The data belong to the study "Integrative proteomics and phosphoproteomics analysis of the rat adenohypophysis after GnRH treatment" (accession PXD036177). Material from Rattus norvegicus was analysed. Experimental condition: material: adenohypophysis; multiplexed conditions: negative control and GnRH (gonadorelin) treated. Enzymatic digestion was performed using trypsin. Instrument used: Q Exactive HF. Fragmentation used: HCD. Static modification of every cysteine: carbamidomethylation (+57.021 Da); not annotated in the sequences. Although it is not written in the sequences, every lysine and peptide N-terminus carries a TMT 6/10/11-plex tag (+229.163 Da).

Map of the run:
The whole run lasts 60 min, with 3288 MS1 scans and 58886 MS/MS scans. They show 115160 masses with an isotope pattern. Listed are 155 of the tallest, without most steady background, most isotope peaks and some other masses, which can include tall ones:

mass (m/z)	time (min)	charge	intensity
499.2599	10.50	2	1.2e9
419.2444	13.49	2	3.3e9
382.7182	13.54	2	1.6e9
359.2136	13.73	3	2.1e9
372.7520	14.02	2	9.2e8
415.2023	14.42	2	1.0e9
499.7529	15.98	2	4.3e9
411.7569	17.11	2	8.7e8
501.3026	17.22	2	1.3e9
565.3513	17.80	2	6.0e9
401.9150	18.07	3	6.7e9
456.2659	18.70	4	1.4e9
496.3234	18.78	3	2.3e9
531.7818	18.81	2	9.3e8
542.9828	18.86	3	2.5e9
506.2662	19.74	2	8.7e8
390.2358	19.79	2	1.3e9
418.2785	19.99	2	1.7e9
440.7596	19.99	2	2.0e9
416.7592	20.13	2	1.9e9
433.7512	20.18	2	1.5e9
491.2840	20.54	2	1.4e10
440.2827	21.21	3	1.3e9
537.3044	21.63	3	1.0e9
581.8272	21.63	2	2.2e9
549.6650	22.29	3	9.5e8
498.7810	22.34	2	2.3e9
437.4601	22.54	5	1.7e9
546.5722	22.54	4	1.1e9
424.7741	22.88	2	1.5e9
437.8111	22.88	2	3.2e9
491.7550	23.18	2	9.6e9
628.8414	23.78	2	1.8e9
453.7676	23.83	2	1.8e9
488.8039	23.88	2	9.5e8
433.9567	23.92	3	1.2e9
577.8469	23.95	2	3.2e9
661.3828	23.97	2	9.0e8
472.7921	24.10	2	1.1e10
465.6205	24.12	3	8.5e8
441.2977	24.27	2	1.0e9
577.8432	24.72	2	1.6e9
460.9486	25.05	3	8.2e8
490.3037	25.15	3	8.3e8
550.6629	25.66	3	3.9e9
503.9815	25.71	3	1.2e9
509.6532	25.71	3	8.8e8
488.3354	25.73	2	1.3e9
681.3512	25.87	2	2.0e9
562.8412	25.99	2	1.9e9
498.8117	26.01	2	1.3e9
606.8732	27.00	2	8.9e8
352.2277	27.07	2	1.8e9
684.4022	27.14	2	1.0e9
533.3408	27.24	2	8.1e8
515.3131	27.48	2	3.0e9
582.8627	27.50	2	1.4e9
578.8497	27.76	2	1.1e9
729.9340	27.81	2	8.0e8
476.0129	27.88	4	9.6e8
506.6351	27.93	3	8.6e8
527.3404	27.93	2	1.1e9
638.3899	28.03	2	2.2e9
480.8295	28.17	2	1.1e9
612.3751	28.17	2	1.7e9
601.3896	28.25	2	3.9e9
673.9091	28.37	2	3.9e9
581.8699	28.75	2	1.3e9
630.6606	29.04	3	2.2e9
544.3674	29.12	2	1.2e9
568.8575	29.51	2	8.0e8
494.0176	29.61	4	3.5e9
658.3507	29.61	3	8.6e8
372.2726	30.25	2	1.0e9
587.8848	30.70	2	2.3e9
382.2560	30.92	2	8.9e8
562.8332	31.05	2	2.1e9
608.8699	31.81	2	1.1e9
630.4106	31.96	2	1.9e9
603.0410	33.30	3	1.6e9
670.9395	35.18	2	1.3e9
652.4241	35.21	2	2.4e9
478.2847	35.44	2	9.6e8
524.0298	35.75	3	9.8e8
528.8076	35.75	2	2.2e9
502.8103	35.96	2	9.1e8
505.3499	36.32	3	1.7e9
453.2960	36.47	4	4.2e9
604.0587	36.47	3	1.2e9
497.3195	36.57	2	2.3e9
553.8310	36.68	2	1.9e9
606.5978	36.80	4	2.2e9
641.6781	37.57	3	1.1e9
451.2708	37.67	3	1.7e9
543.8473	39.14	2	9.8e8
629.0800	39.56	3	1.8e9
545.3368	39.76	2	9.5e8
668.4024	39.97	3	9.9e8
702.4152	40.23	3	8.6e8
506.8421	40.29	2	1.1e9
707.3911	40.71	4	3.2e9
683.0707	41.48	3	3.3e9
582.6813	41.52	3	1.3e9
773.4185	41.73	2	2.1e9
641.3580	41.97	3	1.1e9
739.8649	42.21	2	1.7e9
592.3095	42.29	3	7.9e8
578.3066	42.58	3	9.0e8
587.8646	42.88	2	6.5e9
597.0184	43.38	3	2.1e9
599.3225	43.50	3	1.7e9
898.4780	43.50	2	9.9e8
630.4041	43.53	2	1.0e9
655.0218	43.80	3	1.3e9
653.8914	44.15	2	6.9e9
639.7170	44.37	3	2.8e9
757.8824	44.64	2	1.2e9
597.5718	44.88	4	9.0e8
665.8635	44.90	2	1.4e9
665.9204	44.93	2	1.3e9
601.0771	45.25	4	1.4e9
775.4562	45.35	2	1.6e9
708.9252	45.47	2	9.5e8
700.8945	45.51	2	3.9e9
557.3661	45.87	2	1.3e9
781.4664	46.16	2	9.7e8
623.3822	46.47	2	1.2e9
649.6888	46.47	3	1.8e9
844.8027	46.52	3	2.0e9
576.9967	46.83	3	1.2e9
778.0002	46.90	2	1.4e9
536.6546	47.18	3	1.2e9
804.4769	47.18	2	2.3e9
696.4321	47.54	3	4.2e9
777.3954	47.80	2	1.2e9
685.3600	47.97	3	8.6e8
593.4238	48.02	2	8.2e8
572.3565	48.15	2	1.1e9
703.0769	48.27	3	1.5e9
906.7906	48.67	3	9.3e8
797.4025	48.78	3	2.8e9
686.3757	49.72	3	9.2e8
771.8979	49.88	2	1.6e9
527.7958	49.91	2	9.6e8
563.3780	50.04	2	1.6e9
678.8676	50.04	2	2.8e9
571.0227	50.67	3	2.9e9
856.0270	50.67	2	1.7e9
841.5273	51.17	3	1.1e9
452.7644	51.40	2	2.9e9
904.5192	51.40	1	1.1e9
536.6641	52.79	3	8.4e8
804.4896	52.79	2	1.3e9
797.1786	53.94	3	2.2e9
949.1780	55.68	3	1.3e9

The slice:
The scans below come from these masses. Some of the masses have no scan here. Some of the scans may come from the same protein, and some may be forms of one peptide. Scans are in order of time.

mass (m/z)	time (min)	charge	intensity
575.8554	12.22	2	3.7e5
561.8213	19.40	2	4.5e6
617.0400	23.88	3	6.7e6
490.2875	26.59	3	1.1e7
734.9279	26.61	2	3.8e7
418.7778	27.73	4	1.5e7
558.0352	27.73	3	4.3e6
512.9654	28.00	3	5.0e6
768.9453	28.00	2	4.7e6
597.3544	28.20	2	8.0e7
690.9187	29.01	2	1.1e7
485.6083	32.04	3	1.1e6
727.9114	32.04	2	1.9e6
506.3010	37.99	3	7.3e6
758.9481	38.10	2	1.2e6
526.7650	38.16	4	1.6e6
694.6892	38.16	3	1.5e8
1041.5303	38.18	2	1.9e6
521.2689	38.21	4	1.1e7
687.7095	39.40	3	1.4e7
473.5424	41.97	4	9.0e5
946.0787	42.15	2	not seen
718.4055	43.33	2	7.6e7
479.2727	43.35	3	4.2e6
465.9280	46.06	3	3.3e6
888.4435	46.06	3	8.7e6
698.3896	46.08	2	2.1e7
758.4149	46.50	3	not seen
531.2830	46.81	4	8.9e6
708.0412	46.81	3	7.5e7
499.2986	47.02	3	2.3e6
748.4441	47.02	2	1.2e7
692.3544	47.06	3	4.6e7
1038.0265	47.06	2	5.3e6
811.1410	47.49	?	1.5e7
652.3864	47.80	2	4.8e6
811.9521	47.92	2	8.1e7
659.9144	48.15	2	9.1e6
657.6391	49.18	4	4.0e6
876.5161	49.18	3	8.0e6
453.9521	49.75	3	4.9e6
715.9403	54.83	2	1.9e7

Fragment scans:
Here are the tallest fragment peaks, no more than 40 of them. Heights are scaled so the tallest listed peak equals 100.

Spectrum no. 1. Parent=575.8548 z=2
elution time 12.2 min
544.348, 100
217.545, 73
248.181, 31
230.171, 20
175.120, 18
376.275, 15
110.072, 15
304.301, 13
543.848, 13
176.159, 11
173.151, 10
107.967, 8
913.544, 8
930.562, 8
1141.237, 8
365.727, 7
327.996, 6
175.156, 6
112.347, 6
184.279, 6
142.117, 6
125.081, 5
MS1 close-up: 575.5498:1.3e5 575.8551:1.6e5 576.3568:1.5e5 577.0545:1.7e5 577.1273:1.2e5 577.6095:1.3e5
What each peak is: -
Putative peptide: no confident match

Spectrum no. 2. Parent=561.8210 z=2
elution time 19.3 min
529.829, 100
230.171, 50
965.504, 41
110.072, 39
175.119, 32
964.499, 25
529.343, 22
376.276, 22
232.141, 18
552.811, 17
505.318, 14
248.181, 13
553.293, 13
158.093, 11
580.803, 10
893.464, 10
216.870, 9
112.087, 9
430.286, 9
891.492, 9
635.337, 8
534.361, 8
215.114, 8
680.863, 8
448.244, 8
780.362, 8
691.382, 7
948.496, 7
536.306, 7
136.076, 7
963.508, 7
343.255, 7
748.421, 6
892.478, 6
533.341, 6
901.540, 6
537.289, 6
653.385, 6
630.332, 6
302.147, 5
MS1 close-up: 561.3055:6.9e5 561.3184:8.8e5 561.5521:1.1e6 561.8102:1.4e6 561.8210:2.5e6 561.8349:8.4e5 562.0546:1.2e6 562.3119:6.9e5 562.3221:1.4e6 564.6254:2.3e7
What each peak is: 112.087 immonium R-NH3, 158.093 y1-NH3, 175.119 y1, 215.114 y2-NH3, 230.171 intact tag, 232.141 y2, 302.147 y3-NH3, 552.811 prec-H2O++, 691.382 b5, 891.492 b7
Putative peptide: SSISSISGR
Probability: 90%
Protein: Pleckstrin homology-like domain, family B, member 2 (Phldb2, D4A779)

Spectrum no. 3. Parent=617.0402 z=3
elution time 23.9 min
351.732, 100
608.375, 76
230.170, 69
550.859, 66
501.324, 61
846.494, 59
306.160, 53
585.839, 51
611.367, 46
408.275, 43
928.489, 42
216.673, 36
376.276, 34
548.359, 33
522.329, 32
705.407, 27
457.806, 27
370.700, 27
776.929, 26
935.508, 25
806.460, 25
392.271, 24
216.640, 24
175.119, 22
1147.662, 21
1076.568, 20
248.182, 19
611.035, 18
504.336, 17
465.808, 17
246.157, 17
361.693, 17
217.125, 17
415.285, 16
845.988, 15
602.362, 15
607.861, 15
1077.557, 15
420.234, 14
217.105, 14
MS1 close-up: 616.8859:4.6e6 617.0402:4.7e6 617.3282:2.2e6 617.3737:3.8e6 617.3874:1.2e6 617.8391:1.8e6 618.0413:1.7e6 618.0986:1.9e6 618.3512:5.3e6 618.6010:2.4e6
What each peak is: 230.170 intact tag, 351.732 b2++, 376.276 y1, 408.275 b3++, 457.806 b4++, 504.336 y2, 522.329 b5++, 607.861 b7-NH3++, 611.035 prec-H2O+++, 611.367 prec-NH3+++, 705.407 y4, 806.460 y5, 935.508 y6, 1147.662 y8
Putative peptide: KDIVETSNQK
Probability: 99%
Protein: Cap-specific mRNA (nucleoside-2'-O-)-methyltransferase 1 (Cmtr1, Q5U2Z5)

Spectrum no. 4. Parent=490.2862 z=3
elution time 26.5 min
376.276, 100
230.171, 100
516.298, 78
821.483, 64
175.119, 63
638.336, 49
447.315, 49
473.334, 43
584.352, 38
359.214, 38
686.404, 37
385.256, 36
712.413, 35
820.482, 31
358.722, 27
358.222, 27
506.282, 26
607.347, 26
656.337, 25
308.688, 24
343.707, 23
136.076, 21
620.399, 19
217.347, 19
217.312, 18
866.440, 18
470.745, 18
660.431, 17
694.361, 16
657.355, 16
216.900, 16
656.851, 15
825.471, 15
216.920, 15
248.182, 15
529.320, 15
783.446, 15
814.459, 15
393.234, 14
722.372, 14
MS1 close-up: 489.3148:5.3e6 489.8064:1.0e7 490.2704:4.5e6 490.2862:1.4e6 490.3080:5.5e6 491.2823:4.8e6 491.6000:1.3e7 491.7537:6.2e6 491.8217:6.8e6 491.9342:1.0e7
What each peak is: 175.119 y1, 230.171 intact tag, 385.256 y3, 516.298 b3, 584.352 y5, 686.404 b5, 712.413 y7, 783.446 y8, 814.459 b7
Putative peptide: TANLGAGAAQPLR
Probability: 99%
Protein: Apolipoprotein E (Apoe, P02650)

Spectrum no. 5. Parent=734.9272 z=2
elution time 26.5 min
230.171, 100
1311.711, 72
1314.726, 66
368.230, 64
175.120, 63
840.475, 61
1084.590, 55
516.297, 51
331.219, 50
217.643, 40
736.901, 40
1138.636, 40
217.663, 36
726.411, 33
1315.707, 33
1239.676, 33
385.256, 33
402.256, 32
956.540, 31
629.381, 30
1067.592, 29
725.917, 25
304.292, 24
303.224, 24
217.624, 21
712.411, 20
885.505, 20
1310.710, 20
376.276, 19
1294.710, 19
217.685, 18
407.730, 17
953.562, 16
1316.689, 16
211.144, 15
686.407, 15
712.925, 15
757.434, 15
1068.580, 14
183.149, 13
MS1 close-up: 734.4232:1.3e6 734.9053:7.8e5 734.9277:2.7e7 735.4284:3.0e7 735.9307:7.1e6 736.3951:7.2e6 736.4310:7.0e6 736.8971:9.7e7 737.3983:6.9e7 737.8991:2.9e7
The same neutral mass as scan 4, in a different charge state and at about the same time. Recurring here: that scan's b3, b5, y1, y3 and y7.
What each peak is: 175.120 y1, 183.149 internal-PL-CO, 211.144 internal-PL, 230.171 intact tag, 303.224 a1, 331.219 b1, 368.230 y3-NH3, 385.256 y3, 402.256 b2, 516.297 b3, 629.381 b4, 686.407 b5, 712.411 y7, 725.917 prec-H2O++, 726.411 prec-NH3++, 757.434 b6, 840.475 y9, 885.505 b8, 953.562 y10, 956.540 b9, 1067.592 y11, 1084.590 b10, 1138.636 y12, 1294.710 b12
Putative peptide: TANLGAGAAQPLR
Probability: 99%
Protein: Apolipoprotein E (Apoe, P02650)

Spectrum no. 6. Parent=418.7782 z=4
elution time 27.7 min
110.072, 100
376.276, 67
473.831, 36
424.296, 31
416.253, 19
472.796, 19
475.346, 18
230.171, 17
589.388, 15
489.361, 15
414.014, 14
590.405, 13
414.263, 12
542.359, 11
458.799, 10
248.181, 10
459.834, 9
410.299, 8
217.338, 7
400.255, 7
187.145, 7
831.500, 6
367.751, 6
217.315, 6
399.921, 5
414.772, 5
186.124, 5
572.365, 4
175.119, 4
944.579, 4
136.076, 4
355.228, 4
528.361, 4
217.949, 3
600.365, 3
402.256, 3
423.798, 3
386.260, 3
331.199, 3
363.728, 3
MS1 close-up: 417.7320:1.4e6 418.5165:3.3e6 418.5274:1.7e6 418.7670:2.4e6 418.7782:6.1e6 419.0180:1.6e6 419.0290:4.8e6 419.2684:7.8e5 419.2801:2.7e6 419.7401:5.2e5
What each peak is: 110.072 immonium H, 230.171 intact tag, 363.728 y4++, 367.751 b2++, 376.276 y1, 399.921 b6+++, 400.255 b6+++ iso1, 424.296 b3++, 473.831 b4++, 475.346 y2, 542.359 b5++, 572.365 y3-NH3, 589.388 y3
Putative peptide: KFLVHNVK
Probability: 99%
Protein: Large ribosomal subunit protein eL32 (Rpl32, P62912)

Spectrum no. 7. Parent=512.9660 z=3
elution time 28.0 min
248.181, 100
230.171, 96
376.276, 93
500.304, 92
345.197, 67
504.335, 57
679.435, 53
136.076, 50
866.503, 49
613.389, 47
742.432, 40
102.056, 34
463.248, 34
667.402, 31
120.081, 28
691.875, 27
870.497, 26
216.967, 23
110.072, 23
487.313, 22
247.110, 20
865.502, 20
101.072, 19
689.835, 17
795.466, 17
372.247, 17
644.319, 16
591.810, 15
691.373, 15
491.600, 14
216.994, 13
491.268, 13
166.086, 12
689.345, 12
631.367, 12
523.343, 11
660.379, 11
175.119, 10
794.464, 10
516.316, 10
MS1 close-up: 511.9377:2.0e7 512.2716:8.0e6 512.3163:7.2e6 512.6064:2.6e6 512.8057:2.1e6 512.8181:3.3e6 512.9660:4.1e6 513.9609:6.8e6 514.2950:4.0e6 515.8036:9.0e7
What each peak is: 101.072 immonium Q, 102.056 immonium E, 136.076 immonium Y, 230.171 intact tag, 372.247 b2, 376.276 y1, 487.313 y2-NH3, 500.304 b3, 504.335 y2, 613.389 b4, 667.402 y3, 742.432 b5, 795.466 y4, 870.497 b6
Putative peptide: AAQLEQYQK
Probability: 99%
Protein: Alpha-soluble NSF attachment protein (Napa, P54921) (or a close relative)

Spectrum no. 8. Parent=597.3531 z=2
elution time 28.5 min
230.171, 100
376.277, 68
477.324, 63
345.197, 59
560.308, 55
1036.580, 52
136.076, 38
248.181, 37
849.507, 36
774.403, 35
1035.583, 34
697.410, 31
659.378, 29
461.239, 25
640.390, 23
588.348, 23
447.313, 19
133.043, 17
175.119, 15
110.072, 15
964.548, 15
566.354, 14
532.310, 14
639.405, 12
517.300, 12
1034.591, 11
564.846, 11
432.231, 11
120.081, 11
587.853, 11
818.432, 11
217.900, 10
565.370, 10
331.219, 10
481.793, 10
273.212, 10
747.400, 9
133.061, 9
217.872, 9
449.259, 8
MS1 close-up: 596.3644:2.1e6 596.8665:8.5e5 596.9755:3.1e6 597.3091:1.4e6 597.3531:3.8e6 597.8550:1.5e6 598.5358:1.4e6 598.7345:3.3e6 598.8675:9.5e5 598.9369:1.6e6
What each peak is: 230.171 intact tag, 345.197 b1, 376.277 y1, 447.313 y2, 588.348 prec-H2O++, 818.432 b6, 849.507 y6
Putative peptide: DGMTIAK
Probability: 40%
Not ruled out: DLMSAAK (confidence 10%); N(+0.98)SALMAK (confidence 10%)
Another sequence also explains some of the peaks.
Protein: Aldehyde dehydrogenase, mitochondrial (Aldh2, P11884), if the peptide is right

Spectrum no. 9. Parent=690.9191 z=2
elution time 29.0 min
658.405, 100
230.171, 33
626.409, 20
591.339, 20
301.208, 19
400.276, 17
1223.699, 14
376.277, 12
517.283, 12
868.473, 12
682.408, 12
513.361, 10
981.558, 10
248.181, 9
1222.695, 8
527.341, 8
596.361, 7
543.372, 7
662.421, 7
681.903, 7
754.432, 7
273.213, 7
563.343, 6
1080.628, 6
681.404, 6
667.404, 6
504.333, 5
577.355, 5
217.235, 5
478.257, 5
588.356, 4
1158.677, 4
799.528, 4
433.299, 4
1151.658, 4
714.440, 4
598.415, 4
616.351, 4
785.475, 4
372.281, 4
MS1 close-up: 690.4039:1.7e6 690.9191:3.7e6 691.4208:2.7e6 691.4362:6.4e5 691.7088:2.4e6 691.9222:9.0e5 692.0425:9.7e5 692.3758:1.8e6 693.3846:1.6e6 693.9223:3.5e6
What each peak is: 230.171 intact tag, 273.213 a1, 301.208 b1, 372.281 a2, 376.277 y1, 400.276 b2, 513.361 b3, 596.361 y3, 667.404 y4, 682.408 prec-NH3++, 714.440 b5, 754.432 y5, 785.475 b6, 868.473 y6, 981.558 y7, 1080.628 y8
Putative peptide: AVINSAGYK
Probability: 99%
Protein: Protein Niban 2 (Niban2, B4F7E8)

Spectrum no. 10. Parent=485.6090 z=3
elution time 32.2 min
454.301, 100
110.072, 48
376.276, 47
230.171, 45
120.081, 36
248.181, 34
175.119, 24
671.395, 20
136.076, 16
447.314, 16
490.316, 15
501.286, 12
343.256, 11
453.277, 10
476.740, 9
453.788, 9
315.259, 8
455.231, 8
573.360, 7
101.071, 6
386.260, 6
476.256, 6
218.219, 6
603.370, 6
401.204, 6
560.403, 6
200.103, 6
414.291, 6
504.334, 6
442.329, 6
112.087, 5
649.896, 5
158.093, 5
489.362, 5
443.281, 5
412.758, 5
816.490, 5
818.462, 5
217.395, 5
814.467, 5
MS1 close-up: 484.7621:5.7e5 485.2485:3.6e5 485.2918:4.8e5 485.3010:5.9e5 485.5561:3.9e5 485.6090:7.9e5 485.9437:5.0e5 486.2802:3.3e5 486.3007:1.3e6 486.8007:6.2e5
What each peak is: 120.081 immonium F, 230.171 intact tag, 376.276 y1, 386.260 a2, 490.316 y2, 501.286 b3, 573.360 y3-CH4SO, 671.395 b5, 818.462 b6
Putative peptide: SPSIGFM(+15.99)NK
Probability: 99%
Protein: Ubiquitin-conjugating enzyme E2 H (Ube2h, M0R4P9)

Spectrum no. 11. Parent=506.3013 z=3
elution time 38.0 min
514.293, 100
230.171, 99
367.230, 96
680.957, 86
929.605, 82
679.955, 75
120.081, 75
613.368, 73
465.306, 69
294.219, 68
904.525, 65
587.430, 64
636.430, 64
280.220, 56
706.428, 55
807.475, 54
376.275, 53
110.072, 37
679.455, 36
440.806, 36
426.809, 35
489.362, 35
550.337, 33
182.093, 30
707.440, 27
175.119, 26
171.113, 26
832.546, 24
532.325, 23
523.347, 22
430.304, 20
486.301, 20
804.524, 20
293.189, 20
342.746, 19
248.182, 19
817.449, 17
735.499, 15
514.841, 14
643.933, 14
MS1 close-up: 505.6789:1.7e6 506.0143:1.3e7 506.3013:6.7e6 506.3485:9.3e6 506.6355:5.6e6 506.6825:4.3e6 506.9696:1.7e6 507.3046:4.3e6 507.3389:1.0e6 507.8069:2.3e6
What each peak is: 110.072 immonium H, 120.081 immonium F, 175.119 y1, 230.171 intact tag, 367.230 b1, 486.301 a2, 514.293 b2, 532.325 y4-H2O, 550.337 y4, 613.368 b3, 706.428 y6, 807.475 y7, 904.525 y8
Putative peptide: HFVPTGVYIVR
Probability: 99%
Protein: Cap-specific mRNA (nucleoside-2'-O-)-methyltransferase 1 (Cmtr1, Q5U2Z5)
Further peaks fit a co-eluting peptide: KPPVFLK, charge 3, m/z 506.01; its peaks: 376.275 y1, 489.362 y2, 636.430 y3, 735.499 y4, 832.546 y5, 929.605 y6

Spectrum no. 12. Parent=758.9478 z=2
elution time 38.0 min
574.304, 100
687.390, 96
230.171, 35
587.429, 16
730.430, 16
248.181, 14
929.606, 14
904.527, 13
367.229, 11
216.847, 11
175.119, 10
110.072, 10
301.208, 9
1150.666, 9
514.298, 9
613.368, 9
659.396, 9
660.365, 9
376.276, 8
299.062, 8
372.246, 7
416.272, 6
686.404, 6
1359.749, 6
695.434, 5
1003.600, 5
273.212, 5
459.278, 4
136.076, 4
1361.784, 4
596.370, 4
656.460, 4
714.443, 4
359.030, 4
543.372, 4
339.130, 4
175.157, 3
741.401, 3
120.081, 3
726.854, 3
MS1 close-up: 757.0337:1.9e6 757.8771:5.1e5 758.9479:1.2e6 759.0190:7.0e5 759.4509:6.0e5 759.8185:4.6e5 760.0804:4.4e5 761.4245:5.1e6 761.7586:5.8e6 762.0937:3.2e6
The same neutral mass as scan 11, in a different charge state and at about the same time. The peaks in common include that scan's b1, b2, b3, y1 and y8.
What each peak is: 110.072 immonium H, 120.081 immonium F, 136.076 immonium Y, 175.119 y1, 230.171 intact tag, 367.229 b1, 514.298 b2, 613.368 b3, 904.527 y8, 1003.600 y9, 1150.666 y10
Putative peptide: HFVPTGVYIVR
Probability: 90%
Protein: Cap-specific mRNA (nucleoside-2'-O-)-methyltransferase 1 (Cmtr1, Q5U2Z5)

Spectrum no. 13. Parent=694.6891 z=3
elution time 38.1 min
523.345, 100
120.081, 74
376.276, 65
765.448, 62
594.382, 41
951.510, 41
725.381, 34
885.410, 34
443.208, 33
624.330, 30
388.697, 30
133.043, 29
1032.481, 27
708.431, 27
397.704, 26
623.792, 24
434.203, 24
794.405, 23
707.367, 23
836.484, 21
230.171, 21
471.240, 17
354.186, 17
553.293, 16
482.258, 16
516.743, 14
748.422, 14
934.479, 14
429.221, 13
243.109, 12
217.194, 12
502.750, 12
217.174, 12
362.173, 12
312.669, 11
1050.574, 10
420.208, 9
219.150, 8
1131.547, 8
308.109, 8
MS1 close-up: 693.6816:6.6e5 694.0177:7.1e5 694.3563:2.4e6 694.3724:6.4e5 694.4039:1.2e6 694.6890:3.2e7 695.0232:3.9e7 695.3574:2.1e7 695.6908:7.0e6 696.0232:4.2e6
What each peak is: 120.081 immonium F, 133.043 immonium C(cam), 230.171 intact tag, 243.109 internal-AGN, 308.109 internal-CF, 312.669 b4++, 354.186 b5-H2O++, 362.173 internal-FVD, 376.276 y1, 434.203 b6-H2O++, 443.208 b6++, 482.258 b2, 516.743 b7++, 523.345 y2, 553.293 b3, 594.382 y3, 623.792 b9++, 624.330 b4, 707.367 b5-H2O, 708.431 y4, 725.381 b5, 748.422 y5-NH3, 765.448 y5, 836.484 y6, 885.410 b6, 934.479 y7-NH3, 951.510 y7, 1032.481 b7, 1050.574 y8, 1131.547 b8
Putative peptide: HDAATCFVDAGNAFK
Probability: 99%
Protein: Alpha-soluble NSF attachment protein (Napa, P54921)

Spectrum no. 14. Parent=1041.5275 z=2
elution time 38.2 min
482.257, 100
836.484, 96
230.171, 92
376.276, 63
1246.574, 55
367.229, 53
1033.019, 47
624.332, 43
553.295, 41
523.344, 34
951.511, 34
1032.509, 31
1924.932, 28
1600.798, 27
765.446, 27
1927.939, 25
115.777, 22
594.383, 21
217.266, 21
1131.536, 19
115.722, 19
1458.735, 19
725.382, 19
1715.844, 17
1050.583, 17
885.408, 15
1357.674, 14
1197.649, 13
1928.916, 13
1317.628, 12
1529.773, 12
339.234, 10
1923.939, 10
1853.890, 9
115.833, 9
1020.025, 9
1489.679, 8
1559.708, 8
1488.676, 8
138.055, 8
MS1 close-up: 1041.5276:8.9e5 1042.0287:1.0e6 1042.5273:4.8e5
Same neutral mass as scan 13, at another charge and at about the same time. Shared peaks include that scan's b6, y1, y2, y3, y5, y6, y7 and y8.
What each peak is: 230.171 intact tag, 339.234 a1, 367.229 b1, 376.276 y1, 482.257 b2, 523.344 y2, 553.295 b3, 594.383 y3, 624.332 b4, 725.382 b5, 765.446 y5, 836.484 y6, 885.408 b6, 951.511 y7, 1033.019 prec-NH3++, 1050.583 y8, 1197.649 y9, 1246.574 b9, 1357.674 y10, 1458.735 y11, 1488.676 b12, 1489.679 b12 iso1, 1529.773 y12, 1559.708 b13, 1600.798 y13, 1715.844 y14
Putative peptide: HDAATCFVDAGNAFK
Probability: 99%
Protein: Alpha-soluble NSF attachment protein (Napa, P54921)

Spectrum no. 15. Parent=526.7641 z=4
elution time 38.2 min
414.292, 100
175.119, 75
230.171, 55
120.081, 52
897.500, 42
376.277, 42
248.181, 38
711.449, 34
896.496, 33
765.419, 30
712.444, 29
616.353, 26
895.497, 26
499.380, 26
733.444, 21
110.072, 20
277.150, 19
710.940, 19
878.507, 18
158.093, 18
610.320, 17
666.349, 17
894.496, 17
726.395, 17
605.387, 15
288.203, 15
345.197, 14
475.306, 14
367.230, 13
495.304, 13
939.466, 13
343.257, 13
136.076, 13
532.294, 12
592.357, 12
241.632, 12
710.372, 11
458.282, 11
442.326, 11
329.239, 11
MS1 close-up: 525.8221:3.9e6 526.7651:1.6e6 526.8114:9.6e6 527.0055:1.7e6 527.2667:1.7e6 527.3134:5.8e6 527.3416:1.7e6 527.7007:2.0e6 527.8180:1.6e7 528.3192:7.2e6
What each peak is: 110.072 immonium H, 120.081 immonium F, 230.171 intact tag, 241.632 b2++, 277.150 b3++, 367.230 b1, 376.277 y1, 610.320 y9++
Putative peptide: HDAATCFVDAGNAFK with a sodium ion in place of a proton (+21.982 Da) (unlocalised)
Probability: 40%
Protein: Alpha-soluble NSF attachment protein (Napa, P54921), if the peptide is right

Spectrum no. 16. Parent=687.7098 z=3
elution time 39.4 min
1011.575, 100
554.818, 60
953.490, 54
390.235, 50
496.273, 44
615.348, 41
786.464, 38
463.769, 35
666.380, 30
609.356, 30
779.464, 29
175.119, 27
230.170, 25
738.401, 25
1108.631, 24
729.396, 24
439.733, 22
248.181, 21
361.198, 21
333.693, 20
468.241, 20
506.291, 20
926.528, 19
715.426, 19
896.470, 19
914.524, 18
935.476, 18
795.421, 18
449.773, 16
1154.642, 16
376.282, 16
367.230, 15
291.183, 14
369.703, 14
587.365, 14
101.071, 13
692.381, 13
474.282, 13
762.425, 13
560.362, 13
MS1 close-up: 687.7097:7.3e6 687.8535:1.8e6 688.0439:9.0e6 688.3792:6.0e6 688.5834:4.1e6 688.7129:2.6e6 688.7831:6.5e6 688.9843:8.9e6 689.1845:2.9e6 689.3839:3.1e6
What each peak is: 101.071 immonium Q, 175.119 y1, 230.170 intact tag, 361.198 y2, 367.230 b1, 369.703 b4++, 439.733 b6-H2O++, 468.241 b7-H2O++, 474.282 y3, 496.273 b2, 506.291 y8++, 554.818 y9++, 587.365 y4, 609.356 b3, 715.426 y5, 738.401 b4, 786.464 y6, 795.421 b5, 896.470 b6, 914.524 y7, 935.476 b7-H2O, 953.490 b7, 1011.575 y8, 1108.631 y9
Putative peptide: HEIEGTGPPQAQLLWR
Probability: 99%
Protein: Protein Niban 2 (Niban2, B4F7E8)

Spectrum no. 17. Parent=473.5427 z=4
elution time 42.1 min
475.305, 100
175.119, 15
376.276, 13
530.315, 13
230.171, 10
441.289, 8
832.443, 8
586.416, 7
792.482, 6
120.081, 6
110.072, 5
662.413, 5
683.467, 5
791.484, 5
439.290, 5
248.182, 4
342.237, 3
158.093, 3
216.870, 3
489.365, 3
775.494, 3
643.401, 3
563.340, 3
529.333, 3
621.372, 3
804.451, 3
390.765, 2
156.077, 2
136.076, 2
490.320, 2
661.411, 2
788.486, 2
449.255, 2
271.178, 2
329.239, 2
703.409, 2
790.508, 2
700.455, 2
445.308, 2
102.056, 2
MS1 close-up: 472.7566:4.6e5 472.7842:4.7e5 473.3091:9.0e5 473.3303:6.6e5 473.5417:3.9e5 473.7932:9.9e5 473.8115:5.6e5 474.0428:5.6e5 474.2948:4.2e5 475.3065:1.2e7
What each peak is: 230.171 intact tag, 342.237 y4++, 376.276 y1, 390.765 y5++, 439.290 y6++, 489.365 y2, 530.315 b4, 586.416 y3, 643.401 b5, 683.467 y4
Putative peptide: GSVGIGGSAVPPPPIK
Probability: 99%
Protein: YTH domain-containing family protein (Ythdf3, A6IH99)

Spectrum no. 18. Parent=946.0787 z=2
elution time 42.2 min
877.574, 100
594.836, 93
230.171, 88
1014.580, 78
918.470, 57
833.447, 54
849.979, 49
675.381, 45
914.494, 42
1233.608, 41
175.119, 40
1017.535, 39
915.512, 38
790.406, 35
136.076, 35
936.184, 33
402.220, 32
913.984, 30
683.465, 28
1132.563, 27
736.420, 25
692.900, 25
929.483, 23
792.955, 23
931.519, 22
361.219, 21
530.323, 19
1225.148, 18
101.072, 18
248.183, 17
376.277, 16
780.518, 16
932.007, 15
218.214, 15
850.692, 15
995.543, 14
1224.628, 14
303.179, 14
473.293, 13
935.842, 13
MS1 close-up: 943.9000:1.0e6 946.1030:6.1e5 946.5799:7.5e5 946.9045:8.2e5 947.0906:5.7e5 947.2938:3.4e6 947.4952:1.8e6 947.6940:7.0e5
What each peak is: 230.171 intact tag, 376.277 y1, 473.293 b3, 683.465 y4, 780.518 y5, 877.574 y6, 915.512 b9, 1014.580 b10
Putative peptide: GSVGIGGSAVPPPPIK
Probability: 90%
Protein: YTH domain-containing family protein (Ythdf3, A6IH99)

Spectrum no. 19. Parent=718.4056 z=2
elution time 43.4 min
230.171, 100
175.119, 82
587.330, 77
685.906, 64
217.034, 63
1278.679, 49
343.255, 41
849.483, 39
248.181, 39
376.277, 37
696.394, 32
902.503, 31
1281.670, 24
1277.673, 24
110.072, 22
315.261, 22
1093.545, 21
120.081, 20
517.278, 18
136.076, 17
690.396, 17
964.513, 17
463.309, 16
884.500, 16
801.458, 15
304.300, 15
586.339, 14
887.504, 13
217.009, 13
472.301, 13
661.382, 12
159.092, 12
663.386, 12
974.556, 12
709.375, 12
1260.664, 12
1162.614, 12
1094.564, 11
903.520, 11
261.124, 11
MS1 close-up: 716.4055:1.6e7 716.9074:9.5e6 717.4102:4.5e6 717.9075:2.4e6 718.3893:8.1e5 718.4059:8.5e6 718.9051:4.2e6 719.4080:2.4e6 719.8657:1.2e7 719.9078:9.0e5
What each peak is: 136.076 immonium Y, 175.119 y1, 230.171 intact tag, 315.261 a1, 343.255 b1, 472.301 b2, 517.278 y4-NH3, 587.330 b3, 801.458 b5, 849.483 y7, 884.500 b6-H2O, 902.503 b6, 964.513 y8, 1093.545 y9, 1162.614 b8
Putative peptide: LEDLTTPYVR
Probability: 99%
Protein: Serine protease inhibitor A3N (Serpina3n, P09006)

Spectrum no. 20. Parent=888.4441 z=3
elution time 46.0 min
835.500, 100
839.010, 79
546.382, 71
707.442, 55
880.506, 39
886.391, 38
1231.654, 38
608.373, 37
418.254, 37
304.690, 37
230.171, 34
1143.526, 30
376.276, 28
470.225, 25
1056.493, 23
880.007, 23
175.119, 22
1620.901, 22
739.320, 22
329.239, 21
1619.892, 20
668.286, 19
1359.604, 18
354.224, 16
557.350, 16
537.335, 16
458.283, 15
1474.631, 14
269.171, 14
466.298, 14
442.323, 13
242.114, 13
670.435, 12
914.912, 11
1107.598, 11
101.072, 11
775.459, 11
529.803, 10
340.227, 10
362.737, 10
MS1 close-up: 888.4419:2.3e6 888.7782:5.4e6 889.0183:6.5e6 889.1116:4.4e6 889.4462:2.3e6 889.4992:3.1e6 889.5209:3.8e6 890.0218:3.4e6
What each peak is: 101.072 immonium Q, 175.119 y1, 230.171 intact tag, 242.114 internal-PGS, 269.171 b3++, 304.690 b4++, 329.239 b1, 354.224 b5++, 418.254 b6++, 466.298 b2, 470.225 internal-PGSLD, 529.803 b9-H2O++, 537.335 b3, 608.373 b4, 668.286 y5, 707.442 b5, 739.320 y6, 835.500 b6, 886.391 y7, 914.912 y17++, 1056.493 y9, 1143.526 y10, 1359.604 y12, 1474.631 y13
Putative peptide: VHAAVQPGSLDSESGIFACAFDR
Probability: 99%
Protein: Pleiotropic regulator 1 (Plrg1, Q9WUC8)

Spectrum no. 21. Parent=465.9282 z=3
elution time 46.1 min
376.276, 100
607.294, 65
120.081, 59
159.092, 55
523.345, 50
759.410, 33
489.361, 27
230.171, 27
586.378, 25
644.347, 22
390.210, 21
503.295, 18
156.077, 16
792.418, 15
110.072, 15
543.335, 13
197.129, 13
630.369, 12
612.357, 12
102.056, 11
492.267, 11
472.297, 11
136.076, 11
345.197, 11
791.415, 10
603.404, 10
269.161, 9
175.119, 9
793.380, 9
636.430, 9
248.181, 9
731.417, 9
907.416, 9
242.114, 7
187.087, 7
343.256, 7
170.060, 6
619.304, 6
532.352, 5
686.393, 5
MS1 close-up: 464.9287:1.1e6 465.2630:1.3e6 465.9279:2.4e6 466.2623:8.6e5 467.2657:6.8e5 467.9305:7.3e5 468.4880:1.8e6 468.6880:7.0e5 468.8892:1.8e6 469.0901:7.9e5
What each peak is: 120.081 immonium F, 159.092 immonium W, 230.171 intact tag, 345.197 b1, 376.276 y1, 489.361 y2, 492.267 b2, 586.378 y3-NH3, 603.404 y3, 607.294 b3, 793.380 b4, 907.416 b5
Putative peptide: DFDWNLK
Probability: 99%
Protein: YTH domain-containing family protein (Ythdf3, A6IH99)

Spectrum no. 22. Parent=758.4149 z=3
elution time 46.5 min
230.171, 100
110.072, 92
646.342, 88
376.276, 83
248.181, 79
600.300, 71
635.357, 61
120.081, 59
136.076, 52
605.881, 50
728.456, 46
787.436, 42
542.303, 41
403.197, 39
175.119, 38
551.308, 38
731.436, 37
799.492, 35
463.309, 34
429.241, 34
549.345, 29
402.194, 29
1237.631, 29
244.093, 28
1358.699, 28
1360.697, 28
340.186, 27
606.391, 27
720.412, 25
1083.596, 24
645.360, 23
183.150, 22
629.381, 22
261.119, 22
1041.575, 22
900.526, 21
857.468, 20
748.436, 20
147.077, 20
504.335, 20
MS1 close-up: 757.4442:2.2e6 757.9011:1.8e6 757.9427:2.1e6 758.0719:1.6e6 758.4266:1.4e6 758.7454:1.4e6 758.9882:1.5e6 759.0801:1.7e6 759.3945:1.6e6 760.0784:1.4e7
What each peak is: 147.077 y1, 230.171 intact tag, 244.093 y2-NH3, 261.119 y2, 600.300 y5, 629.381 b4, 728.456 b5, 799.492 b6, 900.526 b7, 1083.596 b9-H2O
Putative peptide: IQASVATNSIASTTVPLENQ
Probability: 90%
Protein: Apolipoprotein E (Apoe, P02650)

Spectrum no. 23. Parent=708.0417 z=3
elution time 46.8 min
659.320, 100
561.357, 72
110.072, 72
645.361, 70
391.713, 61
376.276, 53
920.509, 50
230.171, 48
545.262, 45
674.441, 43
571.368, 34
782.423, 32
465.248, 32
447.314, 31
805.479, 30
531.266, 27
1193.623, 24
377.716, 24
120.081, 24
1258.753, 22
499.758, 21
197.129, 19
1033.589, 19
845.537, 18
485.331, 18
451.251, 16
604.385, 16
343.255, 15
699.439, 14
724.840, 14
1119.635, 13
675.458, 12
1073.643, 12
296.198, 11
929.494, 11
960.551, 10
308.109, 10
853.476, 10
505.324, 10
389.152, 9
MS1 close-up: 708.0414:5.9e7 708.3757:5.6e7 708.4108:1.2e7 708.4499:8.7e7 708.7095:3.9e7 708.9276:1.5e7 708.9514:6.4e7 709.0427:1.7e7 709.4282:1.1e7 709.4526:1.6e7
What each peak is: 110.072 immonium H, 120.081 immonium F, 230.171 intact tag, 308.109 internal-FC, 376.276 y1, 389.152 internal-CID, 391.713 b5++, 447.314 y2, 465.248 b6++, 485.331 b3, 545.262 b7++, 561.357 y3, 645.361 b4, 659.320 b9++, 674.441 y4, 724.840 b10++, 782.423 b5, 805.479 y5, 920.509 y6, 929.494 b6, 1033.589 y7, 1193.623 y8
Putative peptide: AALCHFCIDMLNAK
Probability: 99%
Protein: Alpha-soluble NSF attachment protein (Napa, P54921)
Further peaks fit a co-eluting peptide: LLDQIVEK, charge 2, m/z 708.45; its peaks: 571.368 b3, 604.385 y3, 845.537 y5, 1073.643 y7

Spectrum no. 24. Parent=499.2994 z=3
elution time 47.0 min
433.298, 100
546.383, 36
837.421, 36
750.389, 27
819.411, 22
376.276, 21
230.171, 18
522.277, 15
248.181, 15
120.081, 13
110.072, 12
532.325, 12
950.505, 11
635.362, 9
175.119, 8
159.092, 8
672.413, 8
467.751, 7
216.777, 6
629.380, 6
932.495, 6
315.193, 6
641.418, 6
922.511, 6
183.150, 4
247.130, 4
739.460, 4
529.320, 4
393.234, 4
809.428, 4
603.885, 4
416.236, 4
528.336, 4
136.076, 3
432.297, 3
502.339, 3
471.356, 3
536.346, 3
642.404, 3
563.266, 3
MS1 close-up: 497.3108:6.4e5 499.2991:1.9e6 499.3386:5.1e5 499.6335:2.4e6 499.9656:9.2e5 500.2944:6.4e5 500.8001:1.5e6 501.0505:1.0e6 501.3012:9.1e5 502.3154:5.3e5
What each peak is: 136.076 immonium Y, 230.171 intact tag, 376.276 y1, 393.234 b1, 433.298 y2, 522.277 b2, 546.383 y3, 635.362 b3, 750.389 b4, 809.428 a5, 819.411 b5-H2O, 837.421 b5, 922.511 a6, 932.495 b6-H2O, 950.505 b6
Putative peptide: YEIDSLIGK
Probability: 99%
Protein: Dual specificity tyrosine-phosphorylation-regulated kinase 1A (Dyrk1a, Q63470)

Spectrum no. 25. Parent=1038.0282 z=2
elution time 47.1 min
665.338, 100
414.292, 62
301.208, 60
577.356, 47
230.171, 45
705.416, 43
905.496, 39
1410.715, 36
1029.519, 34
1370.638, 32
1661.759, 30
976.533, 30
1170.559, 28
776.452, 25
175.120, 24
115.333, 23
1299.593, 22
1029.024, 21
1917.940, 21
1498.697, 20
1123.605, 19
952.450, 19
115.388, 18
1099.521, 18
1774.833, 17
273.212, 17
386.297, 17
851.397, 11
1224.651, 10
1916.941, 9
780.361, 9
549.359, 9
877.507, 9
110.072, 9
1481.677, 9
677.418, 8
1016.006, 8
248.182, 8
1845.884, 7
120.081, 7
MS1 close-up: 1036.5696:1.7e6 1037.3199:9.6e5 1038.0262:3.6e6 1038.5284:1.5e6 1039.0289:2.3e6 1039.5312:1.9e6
What each peak is: 120.081 immonium F, 175.120 y1, 230.171 intact tag, 273.212 a1, 301.208 b1, 386.297 a2, 414.292 b2, 549.359 a3, 577.356 b3, 665.338 y5, 677.418 a4, 705.416 b4, 776.452 b5, 780.361 y6, 851.397 y7, 905.496 b6, 952.450 y8, 976.533 b7, 1029.024 prec-H2O++, 1029.519 prec-NH3++, 1099.521 y9, 1123.605 b8, 1170.559 y10, 1224.651 b9, 1299.593 y11, 1370.638 y12, 1410.715 b11, 1481.677 y13-NH3, 1498.697 y13, 1661.759 y14, 1774.833 y15
Putative peptide: ALYQAEAFTADFQQSR
Probability: 99%
Protein: Serine protease inhibitor A3N (Serpina3n, P09006)

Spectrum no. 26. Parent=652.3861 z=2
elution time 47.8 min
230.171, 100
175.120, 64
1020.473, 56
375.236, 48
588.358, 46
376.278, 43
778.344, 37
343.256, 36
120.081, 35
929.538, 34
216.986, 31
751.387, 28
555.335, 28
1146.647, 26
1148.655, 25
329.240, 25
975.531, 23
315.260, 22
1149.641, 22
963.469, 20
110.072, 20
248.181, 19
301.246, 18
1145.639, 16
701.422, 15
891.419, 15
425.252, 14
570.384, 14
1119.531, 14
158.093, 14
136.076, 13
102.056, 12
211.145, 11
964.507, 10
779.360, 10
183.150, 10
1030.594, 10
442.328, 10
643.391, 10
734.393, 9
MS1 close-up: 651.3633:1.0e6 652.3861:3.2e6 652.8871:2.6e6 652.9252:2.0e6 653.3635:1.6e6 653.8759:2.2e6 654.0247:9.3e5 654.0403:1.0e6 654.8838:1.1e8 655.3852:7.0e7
What each peak is: 158.093 y1-NH3, 175.120 y1, 230.171 intact tag, 301.246 a1, 329.240 b1, 375.236 y3, 442.328 b2, 570.384 b3, 643.391 prec-H2O++, 701.422 b4, 734.393 y6, 929.538 b6, 975.531 y8, 1030.594 b7
Putative peptide: VLQMLDTVR
Probability: 99%
Protein: Kinase D-interacting substrate of 220 kDa (Kidins220, Q9EQG6)

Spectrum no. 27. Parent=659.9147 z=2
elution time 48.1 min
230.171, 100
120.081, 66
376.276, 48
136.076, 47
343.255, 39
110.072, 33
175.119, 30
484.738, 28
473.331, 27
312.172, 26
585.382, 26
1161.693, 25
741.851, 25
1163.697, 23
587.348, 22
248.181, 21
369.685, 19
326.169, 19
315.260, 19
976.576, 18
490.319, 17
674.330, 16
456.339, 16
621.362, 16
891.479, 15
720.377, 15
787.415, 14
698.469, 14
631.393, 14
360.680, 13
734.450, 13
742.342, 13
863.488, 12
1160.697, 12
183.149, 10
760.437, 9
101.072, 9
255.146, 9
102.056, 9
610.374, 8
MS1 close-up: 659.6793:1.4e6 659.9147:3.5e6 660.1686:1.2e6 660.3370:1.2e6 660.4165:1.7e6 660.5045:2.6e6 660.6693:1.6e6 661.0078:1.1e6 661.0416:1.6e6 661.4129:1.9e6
What each peak is: 102.056 immonium E, 230.171 intact tag, 315.260 a1, 343.255 b1, 376.276 y1, 456.339 b2, 490.319 y2, 585.382 b3, 621.362 y3, 698.469 b4, 734.450 y4, 863.488 y5, 976.576 y6
Putative peptide: LLELMNK
Probability: 99%
Protein: Dual specificity tyrosine-phosphorylation-regulated kinase 1A (Dyrk1a, Q63470)

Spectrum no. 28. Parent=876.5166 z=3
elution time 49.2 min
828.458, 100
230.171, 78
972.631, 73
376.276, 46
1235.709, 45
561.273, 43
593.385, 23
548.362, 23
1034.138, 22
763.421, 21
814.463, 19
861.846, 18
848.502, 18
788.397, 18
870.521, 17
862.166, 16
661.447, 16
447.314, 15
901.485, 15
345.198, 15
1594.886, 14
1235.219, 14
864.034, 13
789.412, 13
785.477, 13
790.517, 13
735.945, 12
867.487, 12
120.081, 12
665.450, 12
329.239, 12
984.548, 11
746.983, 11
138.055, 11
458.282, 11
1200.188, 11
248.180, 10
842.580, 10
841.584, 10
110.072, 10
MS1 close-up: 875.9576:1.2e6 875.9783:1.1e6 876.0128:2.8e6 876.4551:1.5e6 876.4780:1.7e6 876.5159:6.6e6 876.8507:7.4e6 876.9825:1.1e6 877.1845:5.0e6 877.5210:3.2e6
What each peak is: 120.081 immonium F, 230.171 intact tag, 345.198 b1, 376.276 y1, 447.314 y2, 548.362 y3, 561.273 b3, 661.447 y4, 665.450 y8++, 746.983 y9++, 788.397 b5, 828.458 b10++, 864.034 y11++, 901.485 b6, 972.631 y7, 1034.138 y14++
Putative peptide: DTDINIFSYKPTLLTAK
Probability: 99%
Protein: Cap-specific mRNA (nucleoside-2'-O-)-methyltransferase 1 (Cmtr1, Q5U2Z5)

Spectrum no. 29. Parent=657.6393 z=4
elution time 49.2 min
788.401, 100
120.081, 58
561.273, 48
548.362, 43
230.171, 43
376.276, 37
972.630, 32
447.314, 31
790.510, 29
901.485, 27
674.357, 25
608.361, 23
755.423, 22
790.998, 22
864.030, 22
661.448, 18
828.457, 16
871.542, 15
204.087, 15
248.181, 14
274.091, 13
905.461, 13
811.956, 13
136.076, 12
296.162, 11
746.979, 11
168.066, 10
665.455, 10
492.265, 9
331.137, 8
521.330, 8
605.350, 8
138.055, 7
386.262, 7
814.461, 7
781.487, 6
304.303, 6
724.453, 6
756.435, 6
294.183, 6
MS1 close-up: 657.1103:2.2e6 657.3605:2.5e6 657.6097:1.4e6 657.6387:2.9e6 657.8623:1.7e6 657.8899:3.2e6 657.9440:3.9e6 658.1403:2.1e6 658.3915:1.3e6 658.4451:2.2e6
Same neutral mass as scan 28, at another charge and at about the same time. Shared peaks include that scan's y1, y2, y3, y4, y7, y8++, y9++ and y11++.
What each peak is: 120.081 immonium F, 136.076 immonium Y, 230.171 intact tag, 376.276 y1, 447.314 y2, 521.330 internal-YK, 548.362 y3, 561.273 b3, 608.361 internal-SYK, 661.448 y4, 665.455 y8++, 674.357 b4, 746.979 y9++, 781.487 y10-H2O++, 788.401 b5, 828.457 b10++, 864.030 y11++, 901.485 b6, 972.630 y7
Putative peptide: DTDINIFSYKPTLLTAK
Probability: 99%
Protein: Cap-specific mRNA (nucleoside-2'-O-)-methyltransferase 1 (Cmtr1, Q5U2Z5)

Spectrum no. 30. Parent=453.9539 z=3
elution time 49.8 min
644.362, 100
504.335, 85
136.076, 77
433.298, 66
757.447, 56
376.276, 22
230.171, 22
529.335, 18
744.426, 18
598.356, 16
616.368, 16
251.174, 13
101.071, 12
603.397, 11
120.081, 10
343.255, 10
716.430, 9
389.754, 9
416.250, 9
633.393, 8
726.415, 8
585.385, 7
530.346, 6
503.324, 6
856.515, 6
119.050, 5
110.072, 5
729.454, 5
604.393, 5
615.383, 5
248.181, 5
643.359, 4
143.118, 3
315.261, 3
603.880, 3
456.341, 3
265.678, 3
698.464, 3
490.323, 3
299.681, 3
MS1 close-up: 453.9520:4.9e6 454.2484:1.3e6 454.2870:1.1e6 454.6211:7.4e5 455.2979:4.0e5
What each peak is: 230.171 intact tag, 315.261 a1, 343.255 b1, 376.276 y1, 433.298 y2, 504.335 y3, 529.335 b2, 616.368 a3, 644.362 b3, 729.454 a4, 757.447 b4, 856.515 b5
Putative peptide: LWDLVAGK
Probability: 99%
Protein: Pleiotropic regulator 1 (Plrg1, Q9WUC8)

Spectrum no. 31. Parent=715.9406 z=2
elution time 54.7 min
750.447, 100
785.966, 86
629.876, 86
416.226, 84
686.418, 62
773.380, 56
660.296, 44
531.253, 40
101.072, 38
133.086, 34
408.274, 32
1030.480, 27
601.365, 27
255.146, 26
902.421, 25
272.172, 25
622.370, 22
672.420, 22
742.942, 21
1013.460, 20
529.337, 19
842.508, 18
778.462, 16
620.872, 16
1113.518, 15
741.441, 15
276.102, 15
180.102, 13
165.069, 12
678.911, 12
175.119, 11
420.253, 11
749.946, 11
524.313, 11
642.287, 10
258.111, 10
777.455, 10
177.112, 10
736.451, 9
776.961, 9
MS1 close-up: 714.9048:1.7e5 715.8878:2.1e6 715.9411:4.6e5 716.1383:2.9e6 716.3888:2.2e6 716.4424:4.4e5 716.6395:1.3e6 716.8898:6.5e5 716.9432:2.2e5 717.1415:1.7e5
What each peak is: -
Putative peptide: not identified

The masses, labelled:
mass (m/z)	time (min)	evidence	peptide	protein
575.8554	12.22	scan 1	unassigned	-
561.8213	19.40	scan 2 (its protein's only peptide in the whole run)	SSISSISGR	Phldb2 (rests on one peptide)
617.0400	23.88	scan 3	KDIVETSNQK	Cmtr1
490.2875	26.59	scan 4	TANLGAGAAQPLR	Apoe
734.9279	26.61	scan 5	TANLGAGAAQPLR	Apoe
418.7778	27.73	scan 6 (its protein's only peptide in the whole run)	KFLVHNVK	Rpl32 (rests on one peptide)
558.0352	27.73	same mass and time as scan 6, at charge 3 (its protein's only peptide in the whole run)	KFLVHNVK	Rpl32 (rests on one peptide)
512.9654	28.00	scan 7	AAQLEQYQK	Napa (or a close relative)
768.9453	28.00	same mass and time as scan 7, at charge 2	AAQLEQYQK	Napa (or a close relative)
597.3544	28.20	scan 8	DGMTIAK (only a guess)	Aldh2, if the peptide is right
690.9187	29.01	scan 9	AVINSAGYK	Niban2
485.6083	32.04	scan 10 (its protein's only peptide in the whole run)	SPSIGFM(+15.99)NK	Ube2h (rests on one peptide)
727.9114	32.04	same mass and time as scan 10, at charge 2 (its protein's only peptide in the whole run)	SPSIGFM(+15.99)NK	Ube2h (rests on one peptide)
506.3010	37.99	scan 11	HFVPTGVYIVR	Cmtr1
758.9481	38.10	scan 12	HFVPTGVYIVR	Cmtr1
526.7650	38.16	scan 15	HDAATCFVDAGNAFK plus a sodium ion in place of a proton (+21.982 Da), site not determined (only a guess)	Napa, if the peptide is right
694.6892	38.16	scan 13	HDAATCFVDAGNAFK	Napa
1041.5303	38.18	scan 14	HDAATCFVDAGNAFK	Napa
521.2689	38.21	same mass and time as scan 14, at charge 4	HDAATCFVDAGNAFK	Napa
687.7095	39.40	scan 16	HEIEGTGPPQAQLLWR	Niban2
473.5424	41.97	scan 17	GSVGIGGSAVPPPPIK	Ythdf3
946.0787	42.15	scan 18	GSVGIGGSAVPPPPIK	Ythdf3
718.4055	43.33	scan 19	LEDLTTPYVR	Serpina3n
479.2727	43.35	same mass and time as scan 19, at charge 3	LEDLTTPYVR	Serpina3n
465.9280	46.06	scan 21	DFDWNLK	Ythdf3
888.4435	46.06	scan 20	VHAAVQPGSLDSESGIFACAFDR	Plrg1
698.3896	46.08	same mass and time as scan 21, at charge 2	DFDWNLK	Ythdf3
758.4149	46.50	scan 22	IQASVATNSIASTTVPLENQ	Apoe
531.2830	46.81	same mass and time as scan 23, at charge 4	AALCHFCIDMLNAK	Napa
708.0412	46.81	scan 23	AALCHFCIDMLNAK	Napa
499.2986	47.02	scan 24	YEIDSLIGK	Dyrk1a
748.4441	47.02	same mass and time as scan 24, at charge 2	YEIDSLIGK	Dyrk1a
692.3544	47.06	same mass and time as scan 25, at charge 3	ALYQAEAFTADFQQSR	Serpina3n
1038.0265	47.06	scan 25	ALYQAEAFTADFQQSR	Serpina3n
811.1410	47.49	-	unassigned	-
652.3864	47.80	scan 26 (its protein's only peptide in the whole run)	VLQMLDTVR	Kidins220 (rests on one peptide)
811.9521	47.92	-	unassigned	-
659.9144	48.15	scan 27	LLELMNK	Dyrk1a
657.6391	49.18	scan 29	DTDINIFSYKPTLLTAK	Cmtr1
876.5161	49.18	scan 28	DTDINIFSYKPTLLTAK	Cmtr1
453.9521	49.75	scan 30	LWDLVAGK	Plrg1
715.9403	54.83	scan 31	unassigned	-

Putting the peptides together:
- Scans 3, 11, 12, 28 and 29: 3 peptides of Cap-specific mRNA (nucleoside-2'-O-)-methyltransferase 1 (Cmtr1, Q5U2Z5). These scans cover residues 113-122, 563-579 and 741-751 of its 837 residues.
- Scans 4, 5 and 22: 2 peptides of Apolipoprotein E (Apoe, P02650). These scans cover residues 202-214 and 293-312 of its 312 residues.
- Scans 7, 13, 14 and 23: 3 peptides of Alpha-soluble NSF attachment protein (Napa, P54921). These scans cover residues 79-93, 172-180 and 209-222 of its 295 residues. 1 of the peptides could also come from a close relative. Scan 15 may belong here too.
- Scans 9 and 16: 2 peptides of Protein Niban 2 (Niban2, B4F7E8). These scans cover residues 46-61 and 115-123 of its 747 residues.
- Scans 17, 18 and 21: 2 peptides of YTH domain-containing family protein (Ythdf3, A6IH99). These scans cover residues 259-274 and 411-417 of its 588 residues.
- Scans 19 and 25: 2 peptides of Serine protease inhibitor A3N (Serpina3n, P09006). These scans cover residues 157-172 and 244-253 of its 418 residues.
- Scans 20 and 30: 2 peptides of Pleiotropic regulator 1 (Plrg1, Q9WUC8). These scans cover residues 356-363 and 450-472 of its 514 residues.
- Scans 24 and 27: 2 peptides of Dual specificity tyrosine-phosphorylation-regulated kinase 1A (Dyrk1a, Q63470). These scans cover residues 159-167 and 206-212 of its 763 residues.